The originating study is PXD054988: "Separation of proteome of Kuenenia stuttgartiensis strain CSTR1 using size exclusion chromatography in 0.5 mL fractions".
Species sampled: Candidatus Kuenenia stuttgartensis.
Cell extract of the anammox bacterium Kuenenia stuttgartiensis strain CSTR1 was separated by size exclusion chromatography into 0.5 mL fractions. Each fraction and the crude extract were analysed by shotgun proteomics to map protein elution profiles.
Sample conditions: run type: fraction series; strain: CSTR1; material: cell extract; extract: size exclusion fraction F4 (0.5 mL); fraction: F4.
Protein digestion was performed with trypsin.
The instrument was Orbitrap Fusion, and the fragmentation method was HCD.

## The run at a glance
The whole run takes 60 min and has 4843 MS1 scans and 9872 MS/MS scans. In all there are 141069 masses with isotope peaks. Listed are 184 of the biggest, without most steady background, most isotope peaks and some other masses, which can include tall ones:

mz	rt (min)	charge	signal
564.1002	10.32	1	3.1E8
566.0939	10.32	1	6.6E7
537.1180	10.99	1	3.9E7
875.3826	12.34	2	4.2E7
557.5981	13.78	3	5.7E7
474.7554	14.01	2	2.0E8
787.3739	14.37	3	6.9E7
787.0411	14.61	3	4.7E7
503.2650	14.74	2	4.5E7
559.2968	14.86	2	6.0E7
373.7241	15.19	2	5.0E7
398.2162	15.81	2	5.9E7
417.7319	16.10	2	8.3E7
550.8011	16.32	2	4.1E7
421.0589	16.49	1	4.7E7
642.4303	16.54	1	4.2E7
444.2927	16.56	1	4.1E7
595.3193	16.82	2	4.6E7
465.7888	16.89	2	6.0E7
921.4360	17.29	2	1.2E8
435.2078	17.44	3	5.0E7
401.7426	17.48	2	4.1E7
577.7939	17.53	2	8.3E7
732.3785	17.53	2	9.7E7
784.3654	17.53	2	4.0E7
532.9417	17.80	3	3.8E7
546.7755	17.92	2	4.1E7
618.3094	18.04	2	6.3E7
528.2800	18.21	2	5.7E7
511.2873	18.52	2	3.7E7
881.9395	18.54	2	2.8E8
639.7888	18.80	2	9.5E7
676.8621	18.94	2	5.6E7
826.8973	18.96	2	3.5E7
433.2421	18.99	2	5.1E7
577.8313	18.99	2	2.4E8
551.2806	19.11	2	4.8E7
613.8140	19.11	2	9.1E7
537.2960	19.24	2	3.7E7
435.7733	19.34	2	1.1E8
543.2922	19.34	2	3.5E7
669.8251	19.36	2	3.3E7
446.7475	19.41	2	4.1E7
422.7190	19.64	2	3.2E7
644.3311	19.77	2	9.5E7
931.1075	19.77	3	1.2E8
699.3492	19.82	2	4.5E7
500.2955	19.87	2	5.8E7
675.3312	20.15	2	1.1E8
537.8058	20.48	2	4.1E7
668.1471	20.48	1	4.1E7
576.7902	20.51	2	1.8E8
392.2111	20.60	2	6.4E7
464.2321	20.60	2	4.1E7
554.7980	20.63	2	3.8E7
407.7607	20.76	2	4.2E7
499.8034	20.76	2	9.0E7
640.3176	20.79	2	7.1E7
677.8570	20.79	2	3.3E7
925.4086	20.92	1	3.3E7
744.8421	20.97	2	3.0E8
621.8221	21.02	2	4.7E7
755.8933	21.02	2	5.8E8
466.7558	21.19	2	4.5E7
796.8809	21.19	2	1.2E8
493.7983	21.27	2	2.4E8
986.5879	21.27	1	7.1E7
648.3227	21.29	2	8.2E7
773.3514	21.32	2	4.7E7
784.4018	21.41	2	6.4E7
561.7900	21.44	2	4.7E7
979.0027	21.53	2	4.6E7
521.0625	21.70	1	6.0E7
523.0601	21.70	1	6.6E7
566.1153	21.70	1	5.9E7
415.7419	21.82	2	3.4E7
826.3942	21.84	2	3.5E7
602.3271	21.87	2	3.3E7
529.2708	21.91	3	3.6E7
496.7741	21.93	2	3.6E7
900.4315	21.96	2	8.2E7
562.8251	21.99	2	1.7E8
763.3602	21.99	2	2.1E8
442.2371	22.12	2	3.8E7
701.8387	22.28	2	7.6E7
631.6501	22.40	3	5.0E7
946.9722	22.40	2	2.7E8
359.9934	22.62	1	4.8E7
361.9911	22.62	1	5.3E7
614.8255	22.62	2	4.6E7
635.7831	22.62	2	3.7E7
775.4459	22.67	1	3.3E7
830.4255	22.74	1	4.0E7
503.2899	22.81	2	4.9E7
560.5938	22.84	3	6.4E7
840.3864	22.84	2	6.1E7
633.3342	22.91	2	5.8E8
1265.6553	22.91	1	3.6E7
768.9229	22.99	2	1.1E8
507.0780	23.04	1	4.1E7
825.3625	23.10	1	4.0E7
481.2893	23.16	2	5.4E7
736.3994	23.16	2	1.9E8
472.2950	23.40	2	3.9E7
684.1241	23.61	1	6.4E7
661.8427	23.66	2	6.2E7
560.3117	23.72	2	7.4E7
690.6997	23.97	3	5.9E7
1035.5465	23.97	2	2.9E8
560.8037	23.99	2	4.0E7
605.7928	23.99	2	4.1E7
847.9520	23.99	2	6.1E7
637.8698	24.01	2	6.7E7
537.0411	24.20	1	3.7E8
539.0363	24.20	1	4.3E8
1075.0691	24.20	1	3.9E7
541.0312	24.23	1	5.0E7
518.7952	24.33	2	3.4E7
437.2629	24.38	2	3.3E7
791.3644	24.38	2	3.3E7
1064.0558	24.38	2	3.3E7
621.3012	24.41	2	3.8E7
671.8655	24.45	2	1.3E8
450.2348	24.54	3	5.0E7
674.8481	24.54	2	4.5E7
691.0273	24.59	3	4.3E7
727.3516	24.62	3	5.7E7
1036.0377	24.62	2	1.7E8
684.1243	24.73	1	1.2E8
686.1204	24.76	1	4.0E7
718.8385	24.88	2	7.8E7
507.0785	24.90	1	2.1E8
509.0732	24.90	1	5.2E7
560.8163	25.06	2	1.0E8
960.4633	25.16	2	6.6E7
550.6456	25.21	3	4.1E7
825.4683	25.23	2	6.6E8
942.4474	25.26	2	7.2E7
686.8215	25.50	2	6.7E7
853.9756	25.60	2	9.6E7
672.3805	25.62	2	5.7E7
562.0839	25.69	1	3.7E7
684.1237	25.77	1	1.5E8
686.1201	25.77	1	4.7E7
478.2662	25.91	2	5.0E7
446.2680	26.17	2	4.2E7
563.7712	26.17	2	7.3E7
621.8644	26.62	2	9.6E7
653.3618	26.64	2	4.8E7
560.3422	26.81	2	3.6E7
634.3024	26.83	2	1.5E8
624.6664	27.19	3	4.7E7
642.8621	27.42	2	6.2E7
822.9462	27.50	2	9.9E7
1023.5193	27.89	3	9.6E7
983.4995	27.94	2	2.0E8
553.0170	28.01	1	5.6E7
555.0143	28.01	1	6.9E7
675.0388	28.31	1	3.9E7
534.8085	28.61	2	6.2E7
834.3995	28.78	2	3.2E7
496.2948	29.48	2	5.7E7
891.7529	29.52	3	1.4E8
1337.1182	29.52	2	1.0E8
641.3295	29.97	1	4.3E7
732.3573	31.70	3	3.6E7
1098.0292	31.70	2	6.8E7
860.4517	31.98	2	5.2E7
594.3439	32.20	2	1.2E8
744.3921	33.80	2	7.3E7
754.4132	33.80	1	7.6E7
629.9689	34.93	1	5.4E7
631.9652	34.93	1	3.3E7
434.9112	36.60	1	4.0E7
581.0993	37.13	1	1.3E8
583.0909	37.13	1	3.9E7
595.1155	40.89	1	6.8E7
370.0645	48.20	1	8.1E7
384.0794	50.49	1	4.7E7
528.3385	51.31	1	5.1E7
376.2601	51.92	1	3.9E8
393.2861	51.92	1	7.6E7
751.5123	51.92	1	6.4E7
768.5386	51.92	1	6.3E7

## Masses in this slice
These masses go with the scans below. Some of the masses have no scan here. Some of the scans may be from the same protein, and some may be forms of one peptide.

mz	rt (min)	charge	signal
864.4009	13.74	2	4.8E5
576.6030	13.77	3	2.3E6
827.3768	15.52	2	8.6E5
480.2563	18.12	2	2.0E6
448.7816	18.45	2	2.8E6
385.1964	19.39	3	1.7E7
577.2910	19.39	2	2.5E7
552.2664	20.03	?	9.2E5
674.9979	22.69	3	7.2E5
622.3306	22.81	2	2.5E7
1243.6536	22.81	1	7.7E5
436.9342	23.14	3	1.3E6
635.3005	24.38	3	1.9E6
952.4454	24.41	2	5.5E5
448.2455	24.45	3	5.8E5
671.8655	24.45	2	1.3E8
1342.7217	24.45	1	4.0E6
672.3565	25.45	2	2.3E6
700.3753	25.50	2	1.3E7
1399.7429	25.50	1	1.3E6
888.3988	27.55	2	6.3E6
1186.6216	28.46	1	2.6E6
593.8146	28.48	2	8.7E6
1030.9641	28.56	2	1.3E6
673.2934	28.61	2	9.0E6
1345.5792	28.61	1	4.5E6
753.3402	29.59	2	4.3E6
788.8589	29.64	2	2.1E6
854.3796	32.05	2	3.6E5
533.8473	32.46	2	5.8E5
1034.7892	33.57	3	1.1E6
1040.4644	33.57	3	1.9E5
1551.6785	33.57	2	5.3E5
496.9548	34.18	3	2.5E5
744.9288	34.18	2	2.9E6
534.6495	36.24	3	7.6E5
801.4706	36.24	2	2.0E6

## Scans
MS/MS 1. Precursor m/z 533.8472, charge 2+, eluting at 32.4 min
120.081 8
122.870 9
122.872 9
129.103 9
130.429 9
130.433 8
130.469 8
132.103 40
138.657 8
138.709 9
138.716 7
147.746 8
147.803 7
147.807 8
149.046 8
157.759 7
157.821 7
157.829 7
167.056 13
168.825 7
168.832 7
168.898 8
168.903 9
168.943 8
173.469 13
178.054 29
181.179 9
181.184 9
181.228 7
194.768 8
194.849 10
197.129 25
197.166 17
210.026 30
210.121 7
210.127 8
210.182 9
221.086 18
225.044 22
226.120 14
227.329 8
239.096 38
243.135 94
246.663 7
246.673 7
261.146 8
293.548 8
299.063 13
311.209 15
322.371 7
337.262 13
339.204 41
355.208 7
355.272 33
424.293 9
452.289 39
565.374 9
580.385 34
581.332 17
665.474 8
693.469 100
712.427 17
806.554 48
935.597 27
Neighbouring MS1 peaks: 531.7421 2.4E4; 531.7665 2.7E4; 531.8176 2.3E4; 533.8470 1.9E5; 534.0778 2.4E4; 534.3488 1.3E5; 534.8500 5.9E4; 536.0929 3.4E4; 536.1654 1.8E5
Best candidate: KLLPGALIEL - confident
Source protein: Cation-specific pore-forming outer membrane protein (OMP) (KsCSTR_06200, A0A6G7GL03, Kuenenia stuttgartiensis)
Fragment assignments:
m/z 132.103: y1
m/z 226.120: internal PGA
m/z 243.135: y2-H2O
m/z 246.663: b5-NH3++
m/z 261.146: y2
m/z 337.262: b3-H2O
m/z 339.204: internal LPGA
m/z 355.272: b3
m/z 452.289: internal PGALI
m/z 580.385: b6
m/z 581.332: internal PGALIE
m/z 665.474: a7
m/z 693.469: b7
m/z 712.427: y7
m/z 806.554: b8
m/z 935.597: b9

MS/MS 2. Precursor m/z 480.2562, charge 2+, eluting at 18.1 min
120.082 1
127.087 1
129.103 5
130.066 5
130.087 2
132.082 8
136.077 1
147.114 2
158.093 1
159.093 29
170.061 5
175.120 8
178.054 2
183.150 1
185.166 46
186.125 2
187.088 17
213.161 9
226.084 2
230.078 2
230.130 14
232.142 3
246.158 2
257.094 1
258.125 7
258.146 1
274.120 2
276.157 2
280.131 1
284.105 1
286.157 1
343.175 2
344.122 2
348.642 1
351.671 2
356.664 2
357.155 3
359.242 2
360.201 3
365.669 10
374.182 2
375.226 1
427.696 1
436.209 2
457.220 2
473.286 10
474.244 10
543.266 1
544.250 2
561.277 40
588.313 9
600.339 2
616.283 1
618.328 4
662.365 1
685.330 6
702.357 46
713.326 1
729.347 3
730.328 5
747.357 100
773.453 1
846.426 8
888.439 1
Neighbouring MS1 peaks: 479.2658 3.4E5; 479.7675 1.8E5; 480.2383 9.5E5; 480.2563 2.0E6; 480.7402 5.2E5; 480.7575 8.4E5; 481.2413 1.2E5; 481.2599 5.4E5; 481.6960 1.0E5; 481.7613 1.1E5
Best candidate: LVWSNQGR - confident
Source protein: Cation-specific pore-forming outer membrane protein (OMP) (KsCSTR_06200, A0A6G7GL03, Kuenenia stuttgartiensis)
Fragment assignments:
m/z 158.093: y1-NH3
m/z 159.093: immonium W
m/z 175.120: y1
m/z 185.166: a2
m/z 213.161: b2
m/z 232.142: y2
m/z 274.120: internal WS
m/z 286.157: internal VW
m/z 343.175: y3-NH3
m/z 360.201: y3
m/z 365.669: y6-NH3++
m/z 374.182: y6++
m/z 457.220: y4-NH3
m/z 474.244: y4
m/z 543.266: y5-H2O
m/z 544.250: y5-NH3
m/z 561.277: y5
m/z 729.347: y6-H2O
m/z 730.328: y6-NH3
m/z 747.357: y6
m/z 846.426: y7

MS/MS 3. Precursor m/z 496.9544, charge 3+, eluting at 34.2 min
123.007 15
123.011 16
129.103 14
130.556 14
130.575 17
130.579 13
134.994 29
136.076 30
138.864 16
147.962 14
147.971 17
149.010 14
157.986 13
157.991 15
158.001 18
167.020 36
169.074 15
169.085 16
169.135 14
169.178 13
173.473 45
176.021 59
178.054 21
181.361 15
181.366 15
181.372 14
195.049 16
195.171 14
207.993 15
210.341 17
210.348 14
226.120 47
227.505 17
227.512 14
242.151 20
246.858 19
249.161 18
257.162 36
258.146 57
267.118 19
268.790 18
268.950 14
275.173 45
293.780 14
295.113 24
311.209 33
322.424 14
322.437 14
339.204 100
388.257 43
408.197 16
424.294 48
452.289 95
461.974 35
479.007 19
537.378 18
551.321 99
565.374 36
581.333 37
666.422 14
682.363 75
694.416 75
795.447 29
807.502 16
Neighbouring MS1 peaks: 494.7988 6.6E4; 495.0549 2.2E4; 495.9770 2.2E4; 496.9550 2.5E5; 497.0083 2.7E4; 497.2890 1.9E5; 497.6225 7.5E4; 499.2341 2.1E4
Best candidate: LPGALIELMYIQK - confident
Source protein: Cation-specific pore-forming outer membrane protein (OMP) (KsCSTR_06200, A0A6G7GL03, Kuenenia stuttgartiensis)
Fragment assignments:
m/z 129.103: y1-H2O
m/z 136.076: immonium Y
m/z 226.120: internal PGA
m/z 242.151: internal GAL
m/z 257.162: y2-H2O
m/z 258.146: y2-NH3
m/z 275.173: y2
m/z 311.209: a4
m/z 339.204: b4
m/z 388.257: y3
m/z 408.197: internal LMY
m/z 424.294: a5
m/z 452.289: b5
m/z 537.378: a6
m/z 551.321: y4
m/z 565.374: b6
m/z 581.333: internal PGALIE
m/z 666.422: a7
m/z 682.363: y5
m/z 694.416: b7
m/z 795.447: y6
m/z 807.502: b8

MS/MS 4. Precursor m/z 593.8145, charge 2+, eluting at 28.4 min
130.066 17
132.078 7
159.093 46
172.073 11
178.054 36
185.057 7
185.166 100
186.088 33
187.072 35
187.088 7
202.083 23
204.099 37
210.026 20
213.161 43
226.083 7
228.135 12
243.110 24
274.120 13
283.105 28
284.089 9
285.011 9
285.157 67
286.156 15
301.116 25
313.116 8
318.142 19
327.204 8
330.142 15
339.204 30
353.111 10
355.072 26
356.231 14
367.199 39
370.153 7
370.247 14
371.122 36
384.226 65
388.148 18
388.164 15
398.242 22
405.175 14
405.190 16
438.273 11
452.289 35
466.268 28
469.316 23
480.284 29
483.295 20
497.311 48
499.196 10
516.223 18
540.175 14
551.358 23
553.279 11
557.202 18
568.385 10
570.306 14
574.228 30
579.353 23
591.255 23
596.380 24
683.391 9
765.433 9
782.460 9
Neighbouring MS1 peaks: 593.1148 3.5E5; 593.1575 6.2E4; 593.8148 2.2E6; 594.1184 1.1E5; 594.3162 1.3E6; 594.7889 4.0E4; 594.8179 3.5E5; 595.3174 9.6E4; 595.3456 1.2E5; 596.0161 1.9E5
Best candidate: VIGNLVWSNQG - confident
Source protein: Cation-specific pore-forming outer membrane protein (OMP) (KsCSTR_06200, A0A6G7GL03, Kuenenia stuttgartiensis)
Fragment assignments:
m/z 159.093: immonium W
m/z 172.073: internal GN
m/z 185.166: a2
m/z 186.088: y2-H2O
m/z 187.072: y2-NH3
m/z 202.083: internal SN
m/z 204.099: y2
m/z 213.161: b2
m/z 228.135: internal NL
m/z 243.110: internal NQ
m/z 274.120: internal WS
m/z 285.157: internal IGN
m/z 286.156: internal VW
m/z 301.116: y3-NH3
m/z 318.142: y3
m/z 327.204: internal NLV
m/z 330.142: internal SNQ
m/z 356.231: a4
m/z 367.199: b4-NH3
m/z 370.153: internal WSN-H2O
m/z 384.226: b4
m/z 388.148: y4-NH3
m/z 388.164: internal WSN
m/z 398.242: internal IGNL
m/z 405.175: y4
m/z 469.316: a5
m/z 480.284: b5-NH3
m/z 497.311: b5
m/z 516.223: internal WSNQ
m/z 568.385: a6
m/z 574.228: y5-NH3
m/z 579.353: b6-NH3
m/z 591.255: y5
m/z 596.380: b6
m/z 765.433: b7-NH3
m/z 782.460: b7

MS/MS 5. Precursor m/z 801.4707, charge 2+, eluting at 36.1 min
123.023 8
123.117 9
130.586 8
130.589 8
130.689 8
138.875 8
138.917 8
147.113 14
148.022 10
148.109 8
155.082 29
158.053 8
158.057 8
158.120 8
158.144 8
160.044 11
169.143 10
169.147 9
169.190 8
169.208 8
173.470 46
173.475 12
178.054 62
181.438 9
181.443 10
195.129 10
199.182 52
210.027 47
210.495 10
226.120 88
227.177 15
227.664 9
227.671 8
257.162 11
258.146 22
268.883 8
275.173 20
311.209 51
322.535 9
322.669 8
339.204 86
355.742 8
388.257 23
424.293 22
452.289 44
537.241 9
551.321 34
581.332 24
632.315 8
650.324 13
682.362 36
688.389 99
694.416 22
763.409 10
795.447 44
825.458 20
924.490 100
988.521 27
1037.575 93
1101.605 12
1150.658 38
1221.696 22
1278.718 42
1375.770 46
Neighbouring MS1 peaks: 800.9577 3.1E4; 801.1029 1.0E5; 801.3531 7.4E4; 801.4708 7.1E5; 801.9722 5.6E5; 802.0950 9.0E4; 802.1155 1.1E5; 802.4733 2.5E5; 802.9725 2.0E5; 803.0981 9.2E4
Relative to scan 3, the neutral mass is about 113.09 Da heavier. Recurring here: scan 3's y2, y3, y4, y5 and y6. Moved by the same mass: scan 3's b4 to 452.289 (b5 here).
Best candidate: LLPGALIELMYIQK - confident
Source protein: Cation-specific pore-forming outer membrane protein (OMP) (KsCSTR_06200, A0A6G7GL03, Kuenenia stuttgartiensis)
Fragment assignments:
m/z 147.113: y1
m/z 155.082: internal PG
m/z 199.182: a2
m/z 226.120: internal PGA
m/z 227.177: b2
m/z 257.162: y2-H2O
m/z 258.146: y2-NH3
m/z 275.173: y2
m/z 339.204: internal LPGA
m/z 388.257: y3
m/z 424.293: a5
m/z 452.289: b5
m/z 537.241: internal ELMY
m/z 551.321: y4
m/z 581.332: internal PGALIE
m/z 682.362: y5
m/z 688.389: y12++
m/z 795.447: y6
m/z 924.490: y7
m/z 1037.575: y8
m/z 1150.658: y9
m/z 1221.696: y10
m/z 1278.718: y11
m/z 1375.770: y12

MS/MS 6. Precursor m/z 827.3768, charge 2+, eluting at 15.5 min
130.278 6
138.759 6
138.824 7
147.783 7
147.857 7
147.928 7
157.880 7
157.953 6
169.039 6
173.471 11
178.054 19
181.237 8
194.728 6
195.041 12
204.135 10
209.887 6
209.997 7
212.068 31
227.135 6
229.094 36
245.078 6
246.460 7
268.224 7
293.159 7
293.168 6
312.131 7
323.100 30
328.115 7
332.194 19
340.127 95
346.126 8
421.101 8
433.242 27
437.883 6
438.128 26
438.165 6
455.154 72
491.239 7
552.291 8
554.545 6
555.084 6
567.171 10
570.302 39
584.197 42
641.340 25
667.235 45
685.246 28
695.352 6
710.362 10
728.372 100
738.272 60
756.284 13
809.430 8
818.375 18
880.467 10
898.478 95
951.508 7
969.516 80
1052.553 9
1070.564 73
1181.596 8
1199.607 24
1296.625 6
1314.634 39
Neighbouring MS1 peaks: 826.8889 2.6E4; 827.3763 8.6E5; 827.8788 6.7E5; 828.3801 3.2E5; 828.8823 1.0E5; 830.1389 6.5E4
Best candidate: NNQ[-17.0265]DETAAVSAHTGAGK - possible; N[-17.0265]NQDETAAVSAHTGAGK - unlikely; NN[-17.0265]QDETAAVSAHTGAGK - unlikely
The doubt is over which residue is modified.
Source protein: Cation-specific pore-forming outer membrane protein (OMP) (KsCSTR_06200, A0A6G7GL03, Kuenenia stuttgartiensis), if the peptide is right
Fragment assignments, taking the likeliest candidate:
m/z 204.135: y2
m/z 212.068: b2-NH3
m/z 229.094: b2
m/z 245.078: internal DE
m/z 312.131: a3
m/z 323.100: b3-NH3
m/z 328.115: internal DET-H2O
m/z 332.194: y4
m/z 340.127: b3
m/z 346.126: internal DET
m/z 433.242: y5
m/z 438.128: b4-NH3
m/z 455.154: b4
m/z 552.291: y6-H2O
m/z 567.171: b5-NH3
m/z 570.302: y6
m/z 584.197: b5
m/z 641.340: y7
m/z 667.235: b6-H2O
m/z 685.246: b6
m/z 710.362: y8-H2O
m/z 728.372: y8
m/z 738.272: b7-H2O
m/z 756.284: b7
m/z 809.430: y9-H2O
m/z 818.375: precursor-H2O++
m/z 880.467: y10-H2O
m/z 898.478: y10
m/z 951.508: y11-H2O
m/z 969.516: y11
m/z 1052.553: y12-H2O
m/z 1070.564: y12
m/z 1181.596: y13-H2O
m/z 1199.607: y13
m/z 1296.625: y14-H2O
m/z 1314.634: y14

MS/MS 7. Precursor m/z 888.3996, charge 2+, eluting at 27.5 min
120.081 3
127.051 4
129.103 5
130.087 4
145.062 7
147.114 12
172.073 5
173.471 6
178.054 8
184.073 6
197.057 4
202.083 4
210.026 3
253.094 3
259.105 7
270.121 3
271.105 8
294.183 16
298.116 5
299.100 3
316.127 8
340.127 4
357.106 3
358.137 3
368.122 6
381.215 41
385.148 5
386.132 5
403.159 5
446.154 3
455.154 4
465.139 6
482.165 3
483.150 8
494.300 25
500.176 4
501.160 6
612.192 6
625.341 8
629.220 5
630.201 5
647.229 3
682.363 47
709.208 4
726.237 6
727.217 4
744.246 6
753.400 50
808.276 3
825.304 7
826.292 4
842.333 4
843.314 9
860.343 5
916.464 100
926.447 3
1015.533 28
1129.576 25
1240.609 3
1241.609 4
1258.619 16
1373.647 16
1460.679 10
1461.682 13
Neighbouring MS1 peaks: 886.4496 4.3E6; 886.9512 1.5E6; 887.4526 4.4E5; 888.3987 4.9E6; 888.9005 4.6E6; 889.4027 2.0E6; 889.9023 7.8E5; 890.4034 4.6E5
Best candidate: GSGNSDENVYAGMLSFK - confident
Source protein: Cation-specific pore-forming outer membrane protein (OMP) (KsCSTR_06200, A0A6G7GL03, Kuenenia stuttgartiensis)
Fragment assignments:
m/z 120.081: immonium F
m/z 127.051: b2-H2O
m/z 129.103: y1-H2O
m/z 130.087: y1-NH3
m/z 145.062: b2
m/z 147.114: y1
m/z 172.073: internal GN
m/z 184.073: b3-H2O
m/z 202.083: b3
m/z 259.105: internal SGN
m/z 294.183: y2
m/z 298.116: b4-H2O
m/z 299.100: b4-NH3
m/z 316.127: b4
m/z 381.215: y3
m/z 385.148: b5-H2O
m/z 386.132: b5-NH3
m/z 403.159: b5
m/z 446.154: internal NSDE
m/z 494.300: y4
m/z 500.176: b6-H2O
m/z 501.160: b6-NH3
m/z 625.341: y5
m/z 629.220: b7-H2O
m/z 630.201: b7-NH3
m/z 647.229: b7
m/z 682.363: y6
m/z 744.246: b8-NH3
m/z 753.400: y7
m/z 842.333: b9-H2O
m/z 843.314: b9-NH3
m/z 860.343: b9
m/z 916.464: y8
m/z 1015.533: y9
m/z 1129.576: y10
m/z 1240.609: y11-H2O
m/z 1241.609: y11-H2O 13C
m/z 1258.619: y11
m/z 1373.647: y12
m/z 1460.679: y13
m/z 1461.682: y13 13C

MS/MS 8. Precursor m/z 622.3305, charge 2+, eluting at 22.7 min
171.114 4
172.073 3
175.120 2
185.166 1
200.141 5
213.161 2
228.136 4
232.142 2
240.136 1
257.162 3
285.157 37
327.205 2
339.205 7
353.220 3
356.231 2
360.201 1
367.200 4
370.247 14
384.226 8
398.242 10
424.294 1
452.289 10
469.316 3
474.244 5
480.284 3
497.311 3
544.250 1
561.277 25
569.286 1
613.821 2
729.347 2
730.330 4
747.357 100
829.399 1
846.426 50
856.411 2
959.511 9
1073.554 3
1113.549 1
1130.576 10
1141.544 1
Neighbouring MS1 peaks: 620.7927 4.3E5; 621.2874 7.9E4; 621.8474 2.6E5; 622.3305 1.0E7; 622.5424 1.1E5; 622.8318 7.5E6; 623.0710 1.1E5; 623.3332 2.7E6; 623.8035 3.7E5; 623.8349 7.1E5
Relative to scan 2, the neutral mass is about 284.15 Da heavier. Shared peaks include that scan's y1, y2, y3, y4, y5, y6 and y7. Moved by the same mass: that scan's b2 to 497.311 (b5 here).
Best candidate: IGNLVWSNQGR - confident
Source protein: Cation-specific pore-forming outer membrane protein (OMP) (KsCSTR_06200, A0A6G7GL03, Kuenenia stuttgartiensis)
Fragment assignments:
m/z 171.114: b2
m/z 172.073: internal GN
m/z 175.120: y1
m/z 185.166: internal LV-CO
m/z 200.141: internal NL-CO
m/z 213.161: internal LV
m/z 228.136: internal NL
m/z 232.142: y2
m/z 257.162: a3
m/z 285.157: b3
m/z 327.205: internal NLV
m/z 360.201: y3
m/z 370.247: a4
m/z 384.226: internal GNLV
m/z 398.242: b4
m/z 469.316: a5
m/z 474.244: y4
m/z 480.284: b5-NH3
m/z 497.311: b5
m/z 544.250: y5-NH3
m/z 561.277: y5
m/z 613.821: precursor-NH3++
m/z 729.347: y6-H2O
m/z 730.330: y6-NH3
m/z 747.357: y6
m/z 829.399: y7-NH3
m/z 846.426: y7
m/z 959.511: y8
m/z 1073.554: y9
m/z 1113.549: y10-NH3
m/z 1130.576: y10

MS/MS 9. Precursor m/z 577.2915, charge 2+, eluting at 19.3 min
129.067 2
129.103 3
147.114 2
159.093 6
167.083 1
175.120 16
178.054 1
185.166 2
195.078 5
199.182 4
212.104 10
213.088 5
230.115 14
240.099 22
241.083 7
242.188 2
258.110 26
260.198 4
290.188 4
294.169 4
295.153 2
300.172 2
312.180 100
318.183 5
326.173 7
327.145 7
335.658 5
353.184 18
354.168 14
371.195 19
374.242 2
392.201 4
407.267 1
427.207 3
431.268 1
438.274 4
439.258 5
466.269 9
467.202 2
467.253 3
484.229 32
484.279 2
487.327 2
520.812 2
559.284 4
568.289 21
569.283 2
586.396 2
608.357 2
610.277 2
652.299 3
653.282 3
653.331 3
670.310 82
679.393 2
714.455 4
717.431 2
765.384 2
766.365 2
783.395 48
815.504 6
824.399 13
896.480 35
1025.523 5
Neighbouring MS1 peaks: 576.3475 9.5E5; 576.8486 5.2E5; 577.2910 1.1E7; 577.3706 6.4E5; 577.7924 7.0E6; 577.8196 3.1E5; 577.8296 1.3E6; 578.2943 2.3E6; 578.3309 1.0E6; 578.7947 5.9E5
Best candidate: QEIIWGDHR - confident
Source protein: Cation-specific pore-forming outer membrane protein (OMP) (KsCSTR_06200, A0A6G7GL03, Kuenenia stuttgartiensis)
Fragment assignments:
m/z 159.093: immonium W
m/z 175.120: y1
m/z 230.115: a2
m/z 240.099: b2-H2O
m/z 241.083: b2-NH3
m/z 258.110: b2
m/z 294.169: y2-H2O
m/z 295.153: y2-NH3
m/z 300.172: internal IW
m/z 312.180: y2
m/z 327.145: y5-NH3++
m/z 335.658: y5++
m/z 353.184: b3-H2O
m/z 354.168: b3-NH3
m/z 371.195: b3
m/z 392.201: y6++
m/z 427.207: y3
m/z 466.269: b4-H2O
m/z 467.202: y4-NH3
m/z 467.253: b4-NH3
m/z 484.229: y4
m/z 484.279: b4
m/z 568.289: precursor-H2O++
m/z 652.299: y5-H2O
m/z 653.282: y5-NH3
m/z 653.331: b5-NH3
m/z 670.310: y5
m/z 765.384: y6-H2O
m/z 766.365: y6-NH3
m/z 783.395: y6
m/z 824.399: b7-H2O
m/z 896.480: y7
m/z 1025.523: y8
Likely also present: NPQTGAVINIK (2+), giving y1 147.114, b2 212.104, y2 260.198, y3 374.242, y4 487.327, y5 586.396, y7 714.455, y8 815.504

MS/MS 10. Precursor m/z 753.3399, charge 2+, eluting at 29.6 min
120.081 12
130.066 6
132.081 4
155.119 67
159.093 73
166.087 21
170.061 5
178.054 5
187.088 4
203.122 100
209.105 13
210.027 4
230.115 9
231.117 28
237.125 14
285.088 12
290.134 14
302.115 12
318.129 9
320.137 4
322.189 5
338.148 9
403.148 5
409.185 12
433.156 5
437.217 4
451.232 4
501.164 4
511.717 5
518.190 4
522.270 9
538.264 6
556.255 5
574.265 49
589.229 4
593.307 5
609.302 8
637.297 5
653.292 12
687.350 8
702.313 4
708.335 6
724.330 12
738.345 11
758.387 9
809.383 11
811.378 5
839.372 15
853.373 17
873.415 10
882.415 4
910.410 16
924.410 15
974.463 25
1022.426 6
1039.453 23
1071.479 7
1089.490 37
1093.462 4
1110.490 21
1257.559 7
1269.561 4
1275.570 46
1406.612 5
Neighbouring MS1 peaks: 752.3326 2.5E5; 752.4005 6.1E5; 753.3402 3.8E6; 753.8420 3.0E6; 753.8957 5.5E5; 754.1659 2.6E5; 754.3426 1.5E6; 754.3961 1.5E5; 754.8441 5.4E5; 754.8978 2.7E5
Best candidate: VMWDTDAIHAEAF - confident
Source protein: Cation-specific pore-forming outer membrane protein (OMP) (KsCSTR_06200, A0A6G7GL03, Kuenenia stuttgartiensis)
Fragment assignments:
m/z 120.081: immonium F
m/z 159.093: immonium W
m/z 166.087: y1
m/z 203.122: a2
m/z 209.105: internal HA
m/z 231.117: b2
m/z 237.125: y2
m/z 290.134: internal MW-CO
m/z 302.115: internal WD
m/z 318.129: internal MW
m/z 320.137: internal HAE-H2O
m/z 322.189: internal AIH
m/z 338.148: internal HAE
m/z 403.148: internal DTDA
m/z 409.185: internal HAEA
m/z 433.156: internal MWD
m/z 437.217: internal DAIH
m/z 451.232: internal IHAE
m/z 518.190: internal WDTD
m/z 556.255: y5-H2O
m/z 574.265: y5
m/z 687.350: y6
m/z 758.387: y7
m/z 873.415: y8
m/z 974.463: y9
m/z 1071.479: y10-H2O
m/z 1089.490: y10
m/z 1257.559: y11-H2O
m/z 1269.561: b11
m/z 1275.570: y11
m/z 1406.612: y12

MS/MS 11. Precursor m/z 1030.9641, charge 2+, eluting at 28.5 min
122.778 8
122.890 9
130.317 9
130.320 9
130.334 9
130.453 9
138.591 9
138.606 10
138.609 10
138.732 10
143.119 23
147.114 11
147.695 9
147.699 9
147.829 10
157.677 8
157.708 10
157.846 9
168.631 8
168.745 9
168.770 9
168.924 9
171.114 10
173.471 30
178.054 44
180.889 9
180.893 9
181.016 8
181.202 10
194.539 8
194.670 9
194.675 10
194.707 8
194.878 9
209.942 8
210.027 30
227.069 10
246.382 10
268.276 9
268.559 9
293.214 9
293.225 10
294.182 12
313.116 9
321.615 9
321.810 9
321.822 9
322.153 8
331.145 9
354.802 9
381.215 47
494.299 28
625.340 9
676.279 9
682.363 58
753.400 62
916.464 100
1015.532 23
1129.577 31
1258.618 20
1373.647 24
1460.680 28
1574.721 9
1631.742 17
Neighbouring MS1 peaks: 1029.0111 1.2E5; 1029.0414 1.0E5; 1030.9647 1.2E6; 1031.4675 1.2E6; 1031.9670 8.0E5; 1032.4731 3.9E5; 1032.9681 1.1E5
Compared with scan 7, the neutral mass is about 285.13 Da heavier. The peaks in common include that scan's y6, y7, y8, y9, y10, y11, y12 and y13.
Best candidate: AVDGSGNSDENVYAGMLSFK - confident
Source protein: Cation-specific pore-forming outer membrane protein (OMP) (KsCSTR_06200, A0A6G7GL03, Kuenenia stuttgartiensis)
Fragment assignments:
m/z 143.119: a2
m/z 147.114: y1
m/z 171.114: b2
m/z 294.182: y2
m/z 381.215: y3
m/z 494.299: y4
m/z 625.340: y5
m/z 682.363: y6
m/z 753.400: y7
m/z 916.464: y8
m/z 1015.532: y9
m/z 1129.577: y10
m/z 1258.618: y11
m/z 1373.647: y12
m/z 1460.680: y13
m/z 1574.721: y14
m/z 1631.742: y15

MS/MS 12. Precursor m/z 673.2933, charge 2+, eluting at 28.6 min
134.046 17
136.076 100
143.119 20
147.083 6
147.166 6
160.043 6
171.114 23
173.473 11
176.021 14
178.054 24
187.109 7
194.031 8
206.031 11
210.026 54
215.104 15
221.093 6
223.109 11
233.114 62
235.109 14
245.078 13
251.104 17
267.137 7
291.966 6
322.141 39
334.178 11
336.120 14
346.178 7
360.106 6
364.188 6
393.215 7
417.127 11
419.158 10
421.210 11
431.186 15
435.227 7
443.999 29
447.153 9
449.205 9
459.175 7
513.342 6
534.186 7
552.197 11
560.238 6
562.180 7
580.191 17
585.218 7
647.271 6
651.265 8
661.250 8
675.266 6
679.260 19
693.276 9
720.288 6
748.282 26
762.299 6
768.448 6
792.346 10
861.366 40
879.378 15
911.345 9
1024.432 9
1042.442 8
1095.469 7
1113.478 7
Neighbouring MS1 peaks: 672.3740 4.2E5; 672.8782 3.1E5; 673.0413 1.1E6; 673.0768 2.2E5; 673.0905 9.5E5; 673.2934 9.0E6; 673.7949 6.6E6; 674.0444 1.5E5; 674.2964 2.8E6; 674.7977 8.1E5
Best candidate: VDEDGYLSYAVD - confident
Source protein: Cation-specific pore-forming outer membrane protein (OMP) (KsCSTR_06200, A0A6G7GL03, Kuenenia stuttgartiensis)
Fragment assignments:
m/z 134.046: y1
m/z 136.076: immonium Y
m/z 187.109: a2
m/z 215.104: b2
m/z 233.114: y2
m/z 322.141: internal SYA
m/z 334.178: internal GYL
m/z 336.120: internal DGY
m/z 346.178: internal YLS-H2O
m/z 360.106: internal DED
m/z 364.188: internal YLS
m/z 417.127: internal DEDG
m/z 421.210: internal GYLS
m/z 435.227: internal LSYA
m/z 449.205: y4-H2O
m/z 459.175: b4
m/z 651.265: a6
m/z 661.250: b6-H2O
m/z 679.260: b6
m/z 792.346: b7
m/z 861.366: b8-H2O
m/z 879.378: b8
m/z 1024.432: b9-H2O
m/z 1042.442: b9
m/z 1095.469: b10-H2O
m/z 1113.478: b10

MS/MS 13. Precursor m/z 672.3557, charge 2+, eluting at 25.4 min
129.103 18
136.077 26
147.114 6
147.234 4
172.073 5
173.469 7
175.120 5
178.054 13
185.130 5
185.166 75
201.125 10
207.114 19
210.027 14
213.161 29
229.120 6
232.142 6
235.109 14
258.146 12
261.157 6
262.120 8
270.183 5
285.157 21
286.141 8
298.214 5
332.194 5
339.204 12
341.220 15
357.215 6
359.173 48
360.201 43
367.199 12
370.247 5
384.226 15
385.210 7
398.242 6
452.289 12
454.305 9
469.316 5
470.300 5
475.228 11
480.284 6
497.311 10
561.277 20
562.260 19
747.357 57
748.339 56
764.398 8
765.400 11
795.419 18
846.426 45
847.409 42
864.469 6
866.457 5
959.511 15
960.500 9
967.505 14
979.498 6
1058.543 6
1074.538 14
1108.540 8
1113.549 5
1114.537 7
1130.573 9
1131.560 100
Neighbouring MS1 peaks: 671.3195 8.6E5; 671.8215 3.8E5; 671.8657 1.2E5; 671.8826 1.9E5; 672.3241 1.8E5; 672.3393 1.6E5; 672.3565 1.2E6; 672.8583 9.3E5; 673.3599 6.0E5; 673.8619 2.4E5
Compared with scan 8, the neutral mass is about 100.05 Da heavier. The peaks in common include scan 8's y1, y2 and y3. Moved by the same mass: scan 8's y6 to 847.409 (y7 here).
Best candidate: VIGNLVWSN[+0.9840]QGR - confident
Source protein: Cation-specific pore-forming outer membrane protein (OMP) (KsCSTR_06200, A0A6G7GL03, Kuenenia stuttgartiensis)
Fragment assignments:
m/z 172.073: internal GN
m/z 175.120: y1
m/z 185.166: a2
m/z 213.161: b2
m/z 232.142: y2
m/z 270.183: b3
m/z 285.157: internal IGN
m/z 360.201: y3
m/z 367.199: b4-NH3
m/z 384.226: b4
m/z 398.242: internal IGNL
m/z 469.316: a5
m/z 475.228: y4
m/z 480.284: b5-NH3
m/z 497.311: b5
m/z 562.260: y5
m/z 748.339: y6
m/z 847.409: y7
m/z 960.500: y8
m/z 1074.538: y9
m/z 1113.549: y10-H2O
m/z 1114.537: y10-NH3
m/z 1131.560: y10

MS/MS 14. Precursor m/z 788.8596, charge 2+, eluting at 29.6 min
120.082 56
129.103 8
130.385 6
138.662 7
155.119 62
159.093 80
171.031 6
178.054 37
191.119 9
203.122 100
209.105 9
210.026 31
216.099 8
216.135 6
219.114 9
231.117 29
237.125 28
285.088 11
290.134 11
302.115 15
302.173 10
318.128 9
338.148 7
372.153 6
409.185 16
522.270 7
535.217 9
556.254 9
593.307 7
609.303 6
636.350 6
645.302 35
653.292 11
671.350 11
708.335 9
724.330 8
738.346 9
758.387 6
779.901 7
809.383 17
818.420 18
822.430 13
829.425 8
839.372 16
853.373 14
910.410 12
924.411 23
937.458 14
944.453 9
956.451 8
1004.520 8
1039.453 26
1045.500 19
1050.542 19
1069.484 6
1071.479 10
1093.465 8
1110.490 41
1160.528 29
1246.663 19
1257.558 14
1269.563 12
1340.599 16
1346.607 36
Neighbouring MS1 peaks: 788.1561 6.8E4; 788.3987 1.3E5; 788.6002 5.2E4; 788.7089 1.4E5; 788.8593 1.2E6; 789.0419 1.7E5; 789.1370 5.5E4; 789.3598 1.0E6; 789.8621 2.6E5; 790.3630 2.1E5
Compared with scan 10, the neutral mass is about 71.04 Da heavier. The peaks in common include scan 10's b2 and b11. Moved by the same mass: scan 10's y1 to 237.125 (y2 here), y5 to 645.302 (y6 here), y6 to 758.387 (y7 here), y7 to 829.425 (y8 here), y8 to 944.453 (y9 here).
Best candidate: VMWDTDAIHAEAFA - confident
Source protein: Cation-specific pore-forming outer membrane protein (OMP) (KsCSTR_06200, A0A6G7GL03, Kuenenia stuttgartiensis)
Fragment assignments:
m/z 120.082: immonium F
m/z 159.093: immonium W
m/z 203.122: a2
m/z 209.105: internal HA
m/z 219.114: y2-H2O
m/z 231.117: b2
m/z 237.125: y2
m/z 290.134: internal MW-CO
m/z 302.115: internal WD
m/z 318.128: internal MW
m/z 338.148: internal HAE
m/z 409.185: internal HAEA
m/z 645.302: y6
m/z 758.387: y7
m/z 829.425: y8
m/z 944.453: y9
m/z 1045.500: y10
m/z 1069.484: b9
m/z 1160.528: y11
m/z 1269.563: b11
m/z 1340.599: b12
m/z 1346.607: y12

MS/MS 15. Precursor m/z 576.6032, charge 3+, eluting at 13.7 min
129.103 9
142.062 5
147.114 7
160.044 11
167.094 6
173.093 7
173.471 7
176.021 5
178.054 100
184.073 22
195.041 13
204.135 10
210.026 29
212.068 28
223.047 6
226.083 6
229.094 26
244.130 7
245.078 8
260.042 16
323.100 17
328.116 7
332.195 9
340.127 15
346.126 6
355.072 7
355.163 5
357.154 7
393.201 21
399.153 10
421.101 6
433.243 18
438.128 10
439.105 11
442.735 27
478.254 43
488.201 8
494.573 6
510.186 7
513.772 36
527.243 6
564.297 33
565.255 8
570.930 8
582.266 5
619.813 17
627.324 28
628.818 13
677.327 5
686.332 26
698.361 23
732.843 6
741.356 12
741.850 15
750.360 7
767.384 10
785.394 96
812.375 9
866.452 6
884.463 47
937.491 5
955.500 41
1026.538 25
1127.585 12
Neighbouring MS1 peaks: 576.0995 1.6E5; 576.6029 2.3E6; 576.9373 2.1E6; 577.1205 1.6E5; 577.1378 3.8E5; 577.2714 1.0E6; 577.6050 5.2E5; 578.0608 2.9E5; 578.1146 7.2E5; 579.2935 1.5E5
Best candidate: NNQDETAAVSAH[+57.0215]TGAGK - probable
Source protein: Cation-specific pore-forming outer membrane protein (OMP) (KsCSTR_06200, A0A6G7GL03, Kuenenia stuttgartiensis)
Fragment assignments:
m/z 129.103: y1-H2O
m/z 147.114: y1
m/z 173.093: internal TA
m/z 204.135: y2
m/z 212.068: b2-NH3
m/z 229.094: b2
m/z 244.130: internal TAA
m/z 245.078: internal DE
m/z 328.116: internal DET-H2O
m/z 332.195: y4
m/z 340.127: b3-NH3
m/z 346.126: internal DET
m/z 357.154: b3
m/z 393.201: y8++
m/z 433.243: y5
m/z 442.735: y9++
m/z 478.254: y10++
m/z 513.772: y11++
m/z 564.297: y12++
m/z 570.930: precursor-NH3+++
m/z 619.813: y13-H2O++
m/z 627.324: y6
m/z 628.818: y13++
m/z 677.327: y14-H2O++
m/z 686.332: y14++
m/z 698.361: y7
m/z 741.356: y15-H2O++
m/z 741.850: y15-NH3++
m/z 750.360: y15++
m/z 767.384: y8-H2O
m/z 785.394: y8
m/z 866.452: y9-H2O
m/z 884.463: y9
m/z 937.491: y10-H2O
m/z 955.500: y10
m/z 1026.538: y11
m/z 1127.585: y12

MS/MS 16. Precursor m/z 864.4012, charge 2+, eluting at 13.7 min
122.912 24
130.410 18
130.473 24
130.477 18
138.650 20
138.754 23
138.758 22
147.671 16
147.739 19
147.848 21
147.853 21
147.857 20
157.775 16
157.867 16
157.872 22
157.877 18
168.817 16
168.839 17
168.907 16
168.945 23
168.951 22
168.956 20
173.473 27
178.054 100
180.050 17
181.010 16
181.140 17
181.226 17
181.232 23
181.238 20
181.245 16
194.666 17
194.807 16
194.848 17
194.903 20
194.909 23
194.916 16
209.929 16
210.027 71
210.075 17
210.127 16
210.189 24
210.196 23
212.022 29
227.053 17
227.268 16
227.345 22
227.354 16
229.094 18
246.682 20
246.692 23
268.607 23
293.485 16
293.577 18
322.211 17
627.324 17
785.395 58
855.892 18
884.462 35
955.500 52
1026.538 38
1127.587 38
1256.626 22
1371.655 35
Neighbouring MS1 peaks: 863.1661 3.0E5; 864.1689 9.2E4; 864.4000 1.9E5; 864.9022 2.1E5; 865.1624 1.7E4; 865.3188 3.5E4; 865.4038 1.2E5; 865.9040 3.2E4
The same neutral mass as scan 15, in a different charge state and at about the same time. Shared peaks include scan 15's b2, y6, y8, y9, y10, y11 and y12.
Best candidate: NNQDETAAVSAH[+57.0215]TGAGK - likely
Source protein: Cation-specific pore-forming outer membrane protein (OMP) (KsCSTR_06200, A0A6G7GL03, Kuenenia stuttgartiensis), if the peptide is right
Fragment assignments:
m/z 229.094: b2
m/z 627.324: y6
m/z 785.395: y8
m/z 855.892: precursor-NH3++
m/z 884.462: y9
m/z 955.500: y10
m/z 1026.538: y11
m/z 1127.587: y12
m/z 1256.626: y13
m/z 1371.655: y14

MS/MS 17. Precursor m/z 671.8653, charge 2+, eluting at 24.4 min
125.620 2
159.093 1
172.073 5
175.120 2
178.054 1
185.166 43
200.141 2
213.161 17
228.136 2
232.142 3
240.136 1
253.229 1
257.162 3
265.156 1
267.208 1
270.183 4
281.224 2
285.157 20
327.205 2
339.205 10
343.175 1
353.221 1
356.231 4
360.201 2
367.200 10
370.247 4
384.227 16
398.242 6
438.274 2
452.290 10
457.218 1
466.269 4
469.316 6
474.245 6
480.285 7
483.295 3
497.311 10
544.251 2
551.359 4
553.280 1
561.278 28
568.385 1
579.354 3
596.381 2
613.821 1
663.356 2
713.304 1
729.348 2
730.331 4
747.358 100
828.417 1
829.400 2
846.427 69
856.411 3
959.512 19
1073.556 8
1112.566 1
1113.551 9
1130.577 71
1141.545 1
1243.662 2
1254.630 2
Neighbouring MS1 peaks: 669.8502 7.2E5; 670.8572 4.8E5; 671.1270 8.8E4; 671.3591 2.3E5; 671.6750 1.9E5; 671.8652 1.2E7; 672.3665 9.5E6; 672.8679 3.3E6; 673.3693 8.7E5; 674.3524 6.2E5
Against scan 13, this peptide measures about 0.98 Da lighter. The peaks in common include scan 13's b2, b3, b4, b5, y1, y2 and y3. Moved by the same mass: that scan's y4 to 474.245, y5 to 561.278, y6 to 747.358, y7 to 846.427, y8 to 959.512.
Best candidate: VIGNLVWSNQGR - confident
Source protein: Cation-specific pore-forming outer membrane protein (OMP) (KsCSTR_06200, A0A6G7GL03, Kuenenia stuttgartiensis)
Fragment assignments:
m/z 159.093: immonium W
m/z 172.073: internal GN
m/z 175.120: y1
m/z 185.166: a2
m/z 200.141: internal NL-CO
m/z 213.161: b2
m/z 228.136: internal NL
m/z 232.142: y2
m/z 270.183: b3
m/z 285.157: internal IGN
m/z 327.205: internal NLV
m/z 343.175: y3-NH3
m/z 356.231: a4
m/z 360.201: y3
m/z 367.200: b4-NH3
m/z 384.227: b4
m/z 398.242: internal IGNL
m/z 457.218: y4-NH3
m/z 469.316: a5
m/z 474.245: y4
m/z 480.285: b5-NH3
m/z 497.311: b5
m/z 544.251: y5-NH3
m/z 561.278: y5
m/z 568.385: a6
m/z 579.354: b6-NH3
m/z 596.381: b6
m/z 613.821: y11-NH3++
m/z 663.356: precursor-NH3++
m/z 729.348: y6-H2O
m/z 730.331: y6-NH3
m/z 747.358: y6
m/z 828.417: y7-H2O
m/z 829.400: y7-NH3
m/z 846.427: y7
m/z 959.512: y8
m/z 1073.556: y9
m/z 1112.566: y10-H2O
m/z 1113.551: y10-NH3
m/z 1130.577: y10
m/z 1243.662: y11

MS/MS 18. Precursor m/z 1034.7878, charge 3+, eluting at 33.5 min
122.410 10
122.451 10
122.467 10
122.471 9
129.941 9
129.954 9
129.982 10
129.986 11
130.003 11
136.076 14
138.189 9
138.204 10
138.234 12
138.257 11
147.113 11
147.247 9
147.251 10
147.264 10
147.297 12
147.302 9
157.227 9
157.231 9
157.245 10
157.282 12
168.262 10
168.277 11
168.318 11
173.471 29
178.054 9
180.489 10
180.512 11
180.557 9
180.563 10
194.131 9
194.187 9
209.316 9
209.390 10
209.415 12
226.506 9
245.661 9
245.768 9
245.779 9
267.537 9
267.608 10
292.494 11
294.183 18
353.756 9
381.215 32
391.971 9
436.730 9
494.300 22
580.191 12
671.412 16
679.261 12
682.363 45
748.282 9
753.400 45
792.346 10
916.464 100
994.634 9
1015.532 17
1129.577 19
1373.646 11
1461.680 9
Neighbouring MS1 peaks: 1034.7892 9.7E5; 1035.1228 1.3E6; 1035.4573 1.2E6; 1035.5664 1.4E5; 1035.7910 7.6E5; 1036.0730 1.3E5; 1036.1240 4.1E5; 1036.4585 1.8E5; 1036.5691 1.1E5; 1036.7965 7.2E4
Compared with scan 11, the neutral mass is about 1041.43 Da heavier. Shared peaks include that scan's y3, y4, y6, y7, y8, y9, y10 and y12.
Best candidate: VDEDGYLSYAVDGSGNSDENVYAGMLSFK - probable
Source protein: Cation-specific pore-forming outer membrane protein (OMP) (KsCSTR_06200, A0A6G7GL03, Kuenenia stuttgartiensis)
Fragment assignments:
m/z 136.076: immonium Y
m/z 147.113: y1
m/z 294.183: y2
m/z 381.215: y3
m/z 494.300: y4
m/z 679.261: b6
m/z 682.363: y6
m/z 753.400: y7
m/z 792.346: b7
m/z 916.464: y8
m/z 1015.532: y9
m/z 1129.577: y10
m/z 1373.646: y12

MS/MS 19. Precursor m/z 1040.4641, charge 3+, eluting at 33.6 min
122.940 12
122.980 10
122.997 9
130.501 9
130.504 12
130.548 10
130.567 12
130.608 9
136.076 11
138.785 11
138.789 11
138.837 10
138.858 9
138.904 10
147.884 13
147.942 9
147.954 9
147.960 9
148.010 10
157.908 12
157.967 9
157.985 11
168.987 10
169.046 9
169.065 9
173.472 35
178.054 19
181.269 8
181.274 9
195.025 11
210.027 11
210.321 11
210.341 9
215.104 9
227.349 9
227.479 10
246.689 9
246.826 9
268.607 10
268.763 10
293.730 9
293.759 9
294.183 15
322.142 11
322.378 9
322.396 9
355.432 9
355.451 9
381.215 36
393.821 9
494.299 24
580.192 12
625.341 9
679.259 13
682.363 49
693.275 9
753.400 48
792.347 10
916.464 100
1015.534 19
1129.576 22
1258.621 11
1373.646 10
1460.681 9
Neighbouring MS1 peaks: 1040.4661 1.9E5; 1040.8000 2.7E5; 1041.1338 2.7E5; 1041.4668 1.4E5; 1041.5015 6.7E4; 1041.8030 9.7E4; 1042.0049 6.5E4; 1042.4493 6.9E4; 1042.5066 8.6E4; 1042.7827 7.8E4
Best candidate: VDEDGYLSYAVDGSGNSDENVYAGM[+15.9949]LSFK selected as M+1 - possible
Source protein: Cation-specific pore-forming outer membrane protein (OMP) (KsCSTR_06200, A0A6G7GL03, Kuenenia stuttgartiensis), if the peptide is right
Fragment assignments:
m/z 136.076: immonium Y
m/z 215.104: b2
m/z 294.183: y2
m/z 381.215: y3
m/z 494.299: y4
m/z 679.259: b6
m/z 792.347: b7

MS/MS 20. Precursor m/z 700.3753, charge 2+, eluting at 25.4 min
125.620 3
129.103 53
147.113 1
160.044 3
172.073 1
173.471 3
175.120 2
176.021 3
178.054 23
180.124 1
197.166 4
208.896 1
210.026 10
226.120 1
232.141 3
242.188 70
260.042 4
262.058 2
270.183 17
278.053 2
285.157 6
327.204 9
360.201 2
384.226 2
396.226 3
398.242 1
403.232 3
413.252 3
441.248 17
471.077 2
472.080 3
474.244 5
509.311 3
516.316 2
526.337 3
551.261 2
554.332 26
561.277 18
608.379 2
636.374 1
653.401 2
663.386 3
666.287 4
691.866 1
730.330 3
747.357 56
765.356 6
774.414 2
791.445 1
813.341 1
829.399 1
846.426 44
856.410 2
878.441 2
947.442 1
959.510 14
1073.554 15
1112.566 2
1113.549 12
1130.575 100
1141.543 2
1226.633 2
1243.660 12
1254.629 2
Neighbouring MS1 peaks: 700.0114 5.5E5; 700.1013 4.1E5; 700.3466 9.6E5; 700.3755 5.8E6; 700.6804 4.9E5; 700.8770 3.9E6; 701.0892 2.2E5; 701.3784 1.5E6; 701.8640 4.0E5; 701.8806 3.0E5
Compared with scan 17, this peptide measures about 57.02 Da heavier. Shared peaks include scan 17's y4, y5, y6, y7, y8, y9, y10 and y11. Moved by the same mass: that scan's b2 to 270.183, b3 to 327.204, b4 to 441.248, b5 to 554.332, b6 to 653.401.
Best candidate: [+57.0215]-VIGNLVWSNQGR - probable
Source protein: Cation-specific pore-forming outer membrane protein (OMP) (KsCSTR_06200, A0A6G7GL03, Kuenenia stuttgartiensis)
Fragment assignments:
m/z 129.103: a1
m/z 172.073: internal GN
m/z 175.120: y1
m/z 232.141: y2
m/z 242.188: a2
m/z 270.183: b2
m/z 285.157: internal IGN
m/z 327.204: b3
m/z 360.201: y3
m/z 384.226: internal GNLV
m/z 398.242: internal IGNL
m/z 413.252: a4
m/z 441.248: b4
m/z 474.244: y4
m/z 526.337: a5
m/z 554.332: b5
m/z 561.277: y5
m/z 636.374: b6-NH3
m/z 653.401: b6
m/z 691.866: precursor-NH3++
m/z 730.330: y6-NH3
m/z 747.357: y6
m/z 829.399: y7-NH3
m/z 846.426: y7
m/z 959.510: y8
m/z 1073.554: y9
m/z 1112.566: y10-H2O
m/z 1113.549: y10-NH3
m/z 1130.575: y10
m/z 1226.633: y11-NH3
m/z 1243.660: y11

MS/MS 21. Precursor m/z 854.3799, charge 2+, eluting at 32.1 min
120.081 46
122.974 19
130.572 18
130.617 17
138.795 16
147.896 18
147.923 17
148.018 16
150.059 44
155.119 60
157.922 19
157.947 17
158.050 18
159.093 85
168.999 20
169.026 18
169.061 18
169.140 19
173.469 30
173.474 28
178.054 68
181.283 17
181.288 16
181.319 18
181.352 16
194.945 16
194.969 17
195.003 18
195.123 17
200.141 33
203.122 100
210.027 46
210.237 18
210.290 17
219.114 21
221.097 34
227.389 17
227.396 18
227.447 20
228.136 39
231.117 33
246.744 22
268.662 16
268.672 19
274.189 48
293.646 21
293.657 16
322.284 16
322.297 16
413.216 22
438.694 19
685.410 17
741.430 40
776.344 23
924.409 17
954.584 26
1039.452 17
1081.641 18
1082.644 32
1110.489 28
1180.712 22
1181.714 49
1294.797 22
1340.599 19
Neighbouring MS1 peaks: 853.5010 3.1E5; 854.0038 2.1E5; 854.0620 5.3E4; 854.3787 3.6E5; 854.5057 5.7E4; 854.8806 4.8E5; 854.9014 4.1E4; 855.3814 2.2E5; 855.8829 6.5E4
Compared with scan 14, the neutral mass is about 131.04 Da heavier. Shared peaks include scan 14's b2 and b12. Moved by the same mass: that scan's y6 to 776.344 (y7 here).
Best candidate: VMWDTDAIHAEAFAM - possible
Source protein: Cation-specific pore-forming outer membrane protein (OMP) (KsCSTR_06200, A0A6G7GL03, Kuenenia stuttgartiensis), if the peptide is right
Fragment assignments:
m/z 120.081: immonium F
m/z 150.059: y1
m/z 159.093: immonium W
m/z 203.122: a2
m/z 221.097: y2
m/z 231.117: b2
m/z 776.344: y7
m/z 1340.599: b12

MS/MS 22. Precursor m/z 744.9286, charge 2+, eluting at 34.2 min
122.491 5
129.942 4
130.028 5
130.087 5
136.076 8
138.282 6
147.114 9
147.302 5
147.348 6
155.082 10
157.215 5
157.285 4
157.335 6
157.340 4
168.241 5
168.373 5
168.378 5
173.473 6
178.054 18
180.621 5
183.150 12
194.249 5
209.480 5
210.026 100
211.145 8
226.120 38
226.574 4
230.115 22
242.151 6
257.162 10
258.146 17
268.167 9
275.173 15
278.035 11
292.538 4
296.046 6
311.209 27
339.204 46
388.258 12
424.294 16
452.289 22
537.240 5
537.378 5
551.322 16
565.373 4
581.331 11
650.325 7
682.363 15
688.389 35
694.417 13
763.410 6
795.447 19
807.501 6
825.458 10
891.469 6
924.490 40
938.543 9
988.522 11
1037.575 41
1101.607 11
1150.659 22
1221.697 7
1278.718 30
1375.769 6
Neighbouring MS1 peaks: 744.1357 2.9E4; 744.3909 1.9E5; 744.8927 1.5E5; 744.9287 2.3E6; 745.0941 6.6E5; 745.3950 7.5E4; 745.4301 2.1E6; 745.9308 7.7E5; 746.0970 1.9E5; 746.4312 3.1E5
Same neutral mass as scan 3, at another charge and at about the same time. Shared peaks include scan 3's b6, b7, b8, y2, y3, y4, y5 and y6.
Best candidate: LPGALIELMYIQK - confident
Source protein: Cation-specific pore-forming outer membrane protein (OMP) (KsCSTR_06200, A0A6G7GL03, Kuenenia stuttgartiensis)
Fragment assignments:
m/z 130.087: y1-NH3
m/z 136.076: immonium Y
m/z 147.114: y1
m/z 155.082: internal PG
m/z 183.150: a2
m/z 211.145: b2
m/z 226.120: internal PGA
m/z 242.151: internal IQ
m/z 257.162: y2-H2O
m/z 258.146: y2-NH3
m/z 268.167: b3
m/z 275.173: y2
m/z 311.209: a4
m/z 339.204: b4
m/z 388.258: y3
m/z 424.294: a5
m/z 452.289: b5
m/z 537.240: internal ELMY
m/z 537.378: a6
m/z 551.322: y4
m/z 565.373: b6
m/z 581.331: internal PGALIE
m/z 682.363: y5
m/z 688.389: y12++
m/z 694.417: b7
m/z 795.447: y6
m/z 807.501: b8
m/z 924.490: y7
m/z 938.543: b9
m/z 1037.575: y8
m/z 1101.607: b10
m/z 1150.659: y9
m/z 1221.697: y10
m/z 1278.718: y11
m/z 1375.769: y12

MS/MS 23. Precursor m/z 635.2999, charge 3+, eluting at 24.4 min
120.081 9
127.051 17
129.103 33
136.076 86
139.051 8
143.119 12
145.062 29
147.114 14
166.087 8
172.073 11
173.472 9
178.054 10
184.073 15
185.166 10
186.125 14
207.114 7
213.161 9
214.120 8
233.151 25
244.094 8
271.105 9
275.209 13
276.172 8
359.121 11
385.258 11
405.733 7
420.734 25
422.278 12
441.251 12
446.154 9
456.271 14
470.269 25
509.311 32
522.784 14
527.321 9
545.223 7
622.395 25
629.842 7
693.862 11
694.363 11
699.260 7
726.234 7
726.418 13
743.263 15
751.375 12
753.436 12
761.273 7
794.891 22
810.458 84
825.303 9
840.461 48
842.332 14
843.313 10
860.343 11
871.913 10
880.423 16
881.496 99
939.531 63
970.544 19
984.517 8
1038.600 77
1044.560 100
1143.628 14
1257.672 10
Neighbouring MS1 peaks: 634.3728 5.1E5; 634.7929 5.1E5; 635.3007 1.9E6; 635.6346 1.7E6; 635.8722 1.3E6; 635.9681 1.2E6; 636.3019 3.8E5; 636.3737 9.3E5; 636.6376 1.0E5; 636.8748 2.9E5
Relative to scan 7, this peptide measures about 128.09 Da heavier. Recurring here: that scan's b2, b9 and y1. Shifted by that mass: that scan's y2 to 422.278 (y3 here), y3 to 509.311 (y4 here), y4 to 622.395 (y5 here), y5 to 753.436 (y6 here), y6 to 810.458 (y7 here).
Best candidate: GSGNSDENVYAGMLSFKK - confident
Source protein: Cation-specific pore-forming outer membrane protein (OMP) (KsCSTR_06200, A0A6G7GL03, Kuenenia stuttgartiensis)
Fragment assignments:
m/z 120.081: immonium F
m/z 127.051: b2-H2O
m/z 129.103: y1-H2O
m/z 136.076: immonium Y
m/z 145.062: b2
m/z 147.114: y1
m/z 172.073: internal GN
m/z 184.073: b3-H2O
m/z 186.125: internal NV-CO
m/z 214.120: internal NV
m/z 244.094: internal EN
m/z 275.209: y2
m/z 276.172: internal FK
m/z 359.121: internal DEN
m/z 405.733: y7++
m/z 422.278: y3
m/z 441.251: y8++
m/z 446.154: internal NSDE
m/z 509.311: y4
m/z 522.784: y9++
m/z 622.395: y5
m/z 693.862: y12++
m/z 694.363: y12++ 13C
m/z 743.263: b8-H2O
m/z 751.375: y13++
m/z 753.436: y6
m/z 761.273: b8
m/z 794.891: y14++
m/z 810.458: y7
m/z 842.332: b9-H2O
m/z 843.313: b9-NH3
m/z 860.343: b9
m/z 871.913: y16-NH3++
m/z 880.423: y16++
m/z 881.496: y8
m/z 1044.560: y9
m/z 1143.628: y10
m/z 1257.672: y11

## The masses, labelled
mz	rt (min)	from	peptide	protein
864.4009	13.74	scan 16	NNQDETAAVSAH[+57.0215]TGAGK (uncertain)	Cation-specific pore-forming outer membrane protein (OMP) (A0A6G7GL03), if the peptide is right
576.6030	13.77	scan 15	NNQDETAAVSAH[+57.0215]TGAGK	Cation-specific pore-forming outer membrane protein (OMP) (A0A6G7GL03)
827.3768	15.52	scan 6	NNQ[-17.0265]DETAAVSAHTGAGK (uncertain)	Cation-specific pore-forming outer membrane protein (OMP) (A0A6G7GL03), if the peptide is right
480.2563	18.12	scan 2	LVWSNQGR	Cation-specific pore-forming outer membrane protein (OMP) (A0A6G7GL03)
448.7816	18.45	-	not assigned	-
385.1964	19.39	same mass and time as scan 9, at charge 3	QEIIWGDHR	Cation-specific pore-forming outer membrane protein (OMP) (A0A6G7GL03)
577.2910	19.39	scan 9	QEIIWGDHR	Cation-specific pore-forming outer membrane protein (OMP) (A0A6G7GL03)
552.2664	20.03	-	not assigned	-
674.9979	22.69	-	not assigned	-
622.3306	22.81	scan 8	IGNLVWSNQGR	Cation-specific pore-forming outer membrane protein (OMP) (A0A6G7GL03)
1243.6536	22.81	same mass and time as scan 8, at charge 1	IGNLVWSNQGR	Cation-specific pore-forming outer membrane protein (OMP) (A0A6G7GL03)
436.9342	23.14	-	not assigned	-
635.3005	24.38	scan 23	GSGNSDENVYAGMLSFKK	Cation-specific pore-forming outer membrane protein (OMP) (A0A6G7GL03)
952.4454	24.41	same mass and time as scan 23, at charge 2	GSGNSDENVYAGMLSFKK	Cation-specific pore-forming outer membrane protein (OMP) (A0A6G7GL03)
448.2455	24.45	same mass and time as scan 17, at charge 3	VIGNLVWSNQGR	Cation-specific pore-forming outer membrane protein (OMP) (A0A6G7GL03)
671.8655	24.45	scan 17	VIGNLVWSNQGR	Cation-specific pore-forming outer membrane protein (OMP) (A0A6G7GL03)
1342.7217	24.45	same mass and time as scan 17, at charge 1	VIGNLVWSNQGR	Cation-specific pore-forming outer membrane protein (OMP) (A0A6G7GL03)
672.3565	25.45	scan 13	VIGNLVWSN[+0.9840]QGR	Cation-specific pore-forming outer membrane protein (OMP) (A0A6G7GL03)
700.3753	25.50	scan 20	[+57.0215]-VIGNLVWSNQGR	Cation-specific pore-forming outer membrane protein (OMP) (A0A6G7GL03)
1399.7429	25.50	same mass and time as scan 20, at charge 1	[+57.0215]-VIGNLVWSNQGR	Cation-specific pore-forming outer membrane protein (OMP) (A0A6G7GL03)
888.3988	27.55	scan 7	GSGNSDENVYAGMLSFK	Cation-specific pore-forming outer membrane protein (OMP) (A0A6G7GL03)
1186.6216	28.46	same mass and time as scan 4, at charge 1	VIGNLVWSNQG	Cation-specific pore-forming outer membrane protein (OMP) (A0A6G7GL03)
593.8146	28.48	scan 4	VIGNLVWSNQG	Cation-specific pore-forming outer membrane protein (OMP) (A0A6G7GL03)
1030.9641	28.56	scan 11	AVDGSGNSDENVYAGMLSFK	Cation-specific pore-forming outer membrane protein (OMP) (A0A6G7GL03)
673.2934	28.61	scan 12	VDEDGYLSYAVD	Cation-specific pore-forming outer membrane protein (OMP) (A0A6G7GL03)
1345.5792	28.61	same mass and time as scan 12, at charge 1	VDEDGYLSYAVD	Cation-specific pore-forming outer membrane protein (OMP) (A0A6G7GL03)
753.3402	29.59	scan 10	VMWDTDAIHAEAF	Cation-specific pore-forming outer membrane protein (OMP) (A0A6G7GL03)
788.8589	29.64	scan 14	VMWDTDAIHAEAFA	Cation-specific pore-forming outer membrane protein (OMP) (A0A6G7GL03)
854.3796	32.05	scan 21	VMWDTDAIHAEAFAM (uncertain)	Cation-specific pore-forming outer membrane protein (OMP) (A0A6G7GL03), if the peptide is right
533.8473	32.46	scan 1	KLLPGALIEL	Cation-specific pore-forming outer membrane protein (OMP) (A0A6G7GL03)
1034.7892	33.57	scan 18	VDEDGYLSYAVDGSGNSDENVYAGMLSFK	Cation-specific pore-forming outer membrane protein (OMP) (A0A6G7GL03)
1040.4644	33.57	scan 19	VDEDGYLSYAVDGSGNSDENVYAGM[+15.9949]LSFK selected as M+1 (uncertain)	Cation-specific pore-forming outer membrane protein (OMP) (A0A6G7GL03), if the peptide is right
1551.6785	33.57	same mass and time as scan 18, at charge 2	VDEDGYLSYAVDGSGNSDENVYAGMLSFK	Cation-specific pore-forming outer membrane protein (OMP) (A0A6G7GL03)
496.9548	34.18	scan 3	LPGALIELMYIQK	Cation-specific pore-forming outer membrane protein (OMP) (A0A6G7GL03)
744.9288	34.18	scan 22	LPGALIELMYIQK	Cation-specific pore-forming outer membrane protein (OMP) (A0A6G7GL03)
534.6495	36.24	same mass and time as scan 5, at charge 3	LLPGALIELMYIQK	Cation-specific pore-forming outer membrane protein (OMP) (A0A6G7GL03)
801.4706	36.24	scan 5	LLPGALIELMYIQK	Cation-specific pore-forming outer membrane protein (OMP) (A0A6G7GL03)

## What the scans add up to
- Scans 1, 2, 3, 4, 5, 7, 8, 9, 10, 11, 12, 13, 14, 15, 17, 18, 20, 22 and 23: 16 peptides of Cation-specific pore-forming outer membrane protein (OMP) (KsCSTR_06200, A0A6G7GL03, Kuenenia stuttgartiensis). These scans cover residues 240-260, 267-280 and 283-343 of its 556 residues. Scans 6, 16, 19 and 21 may belong here too.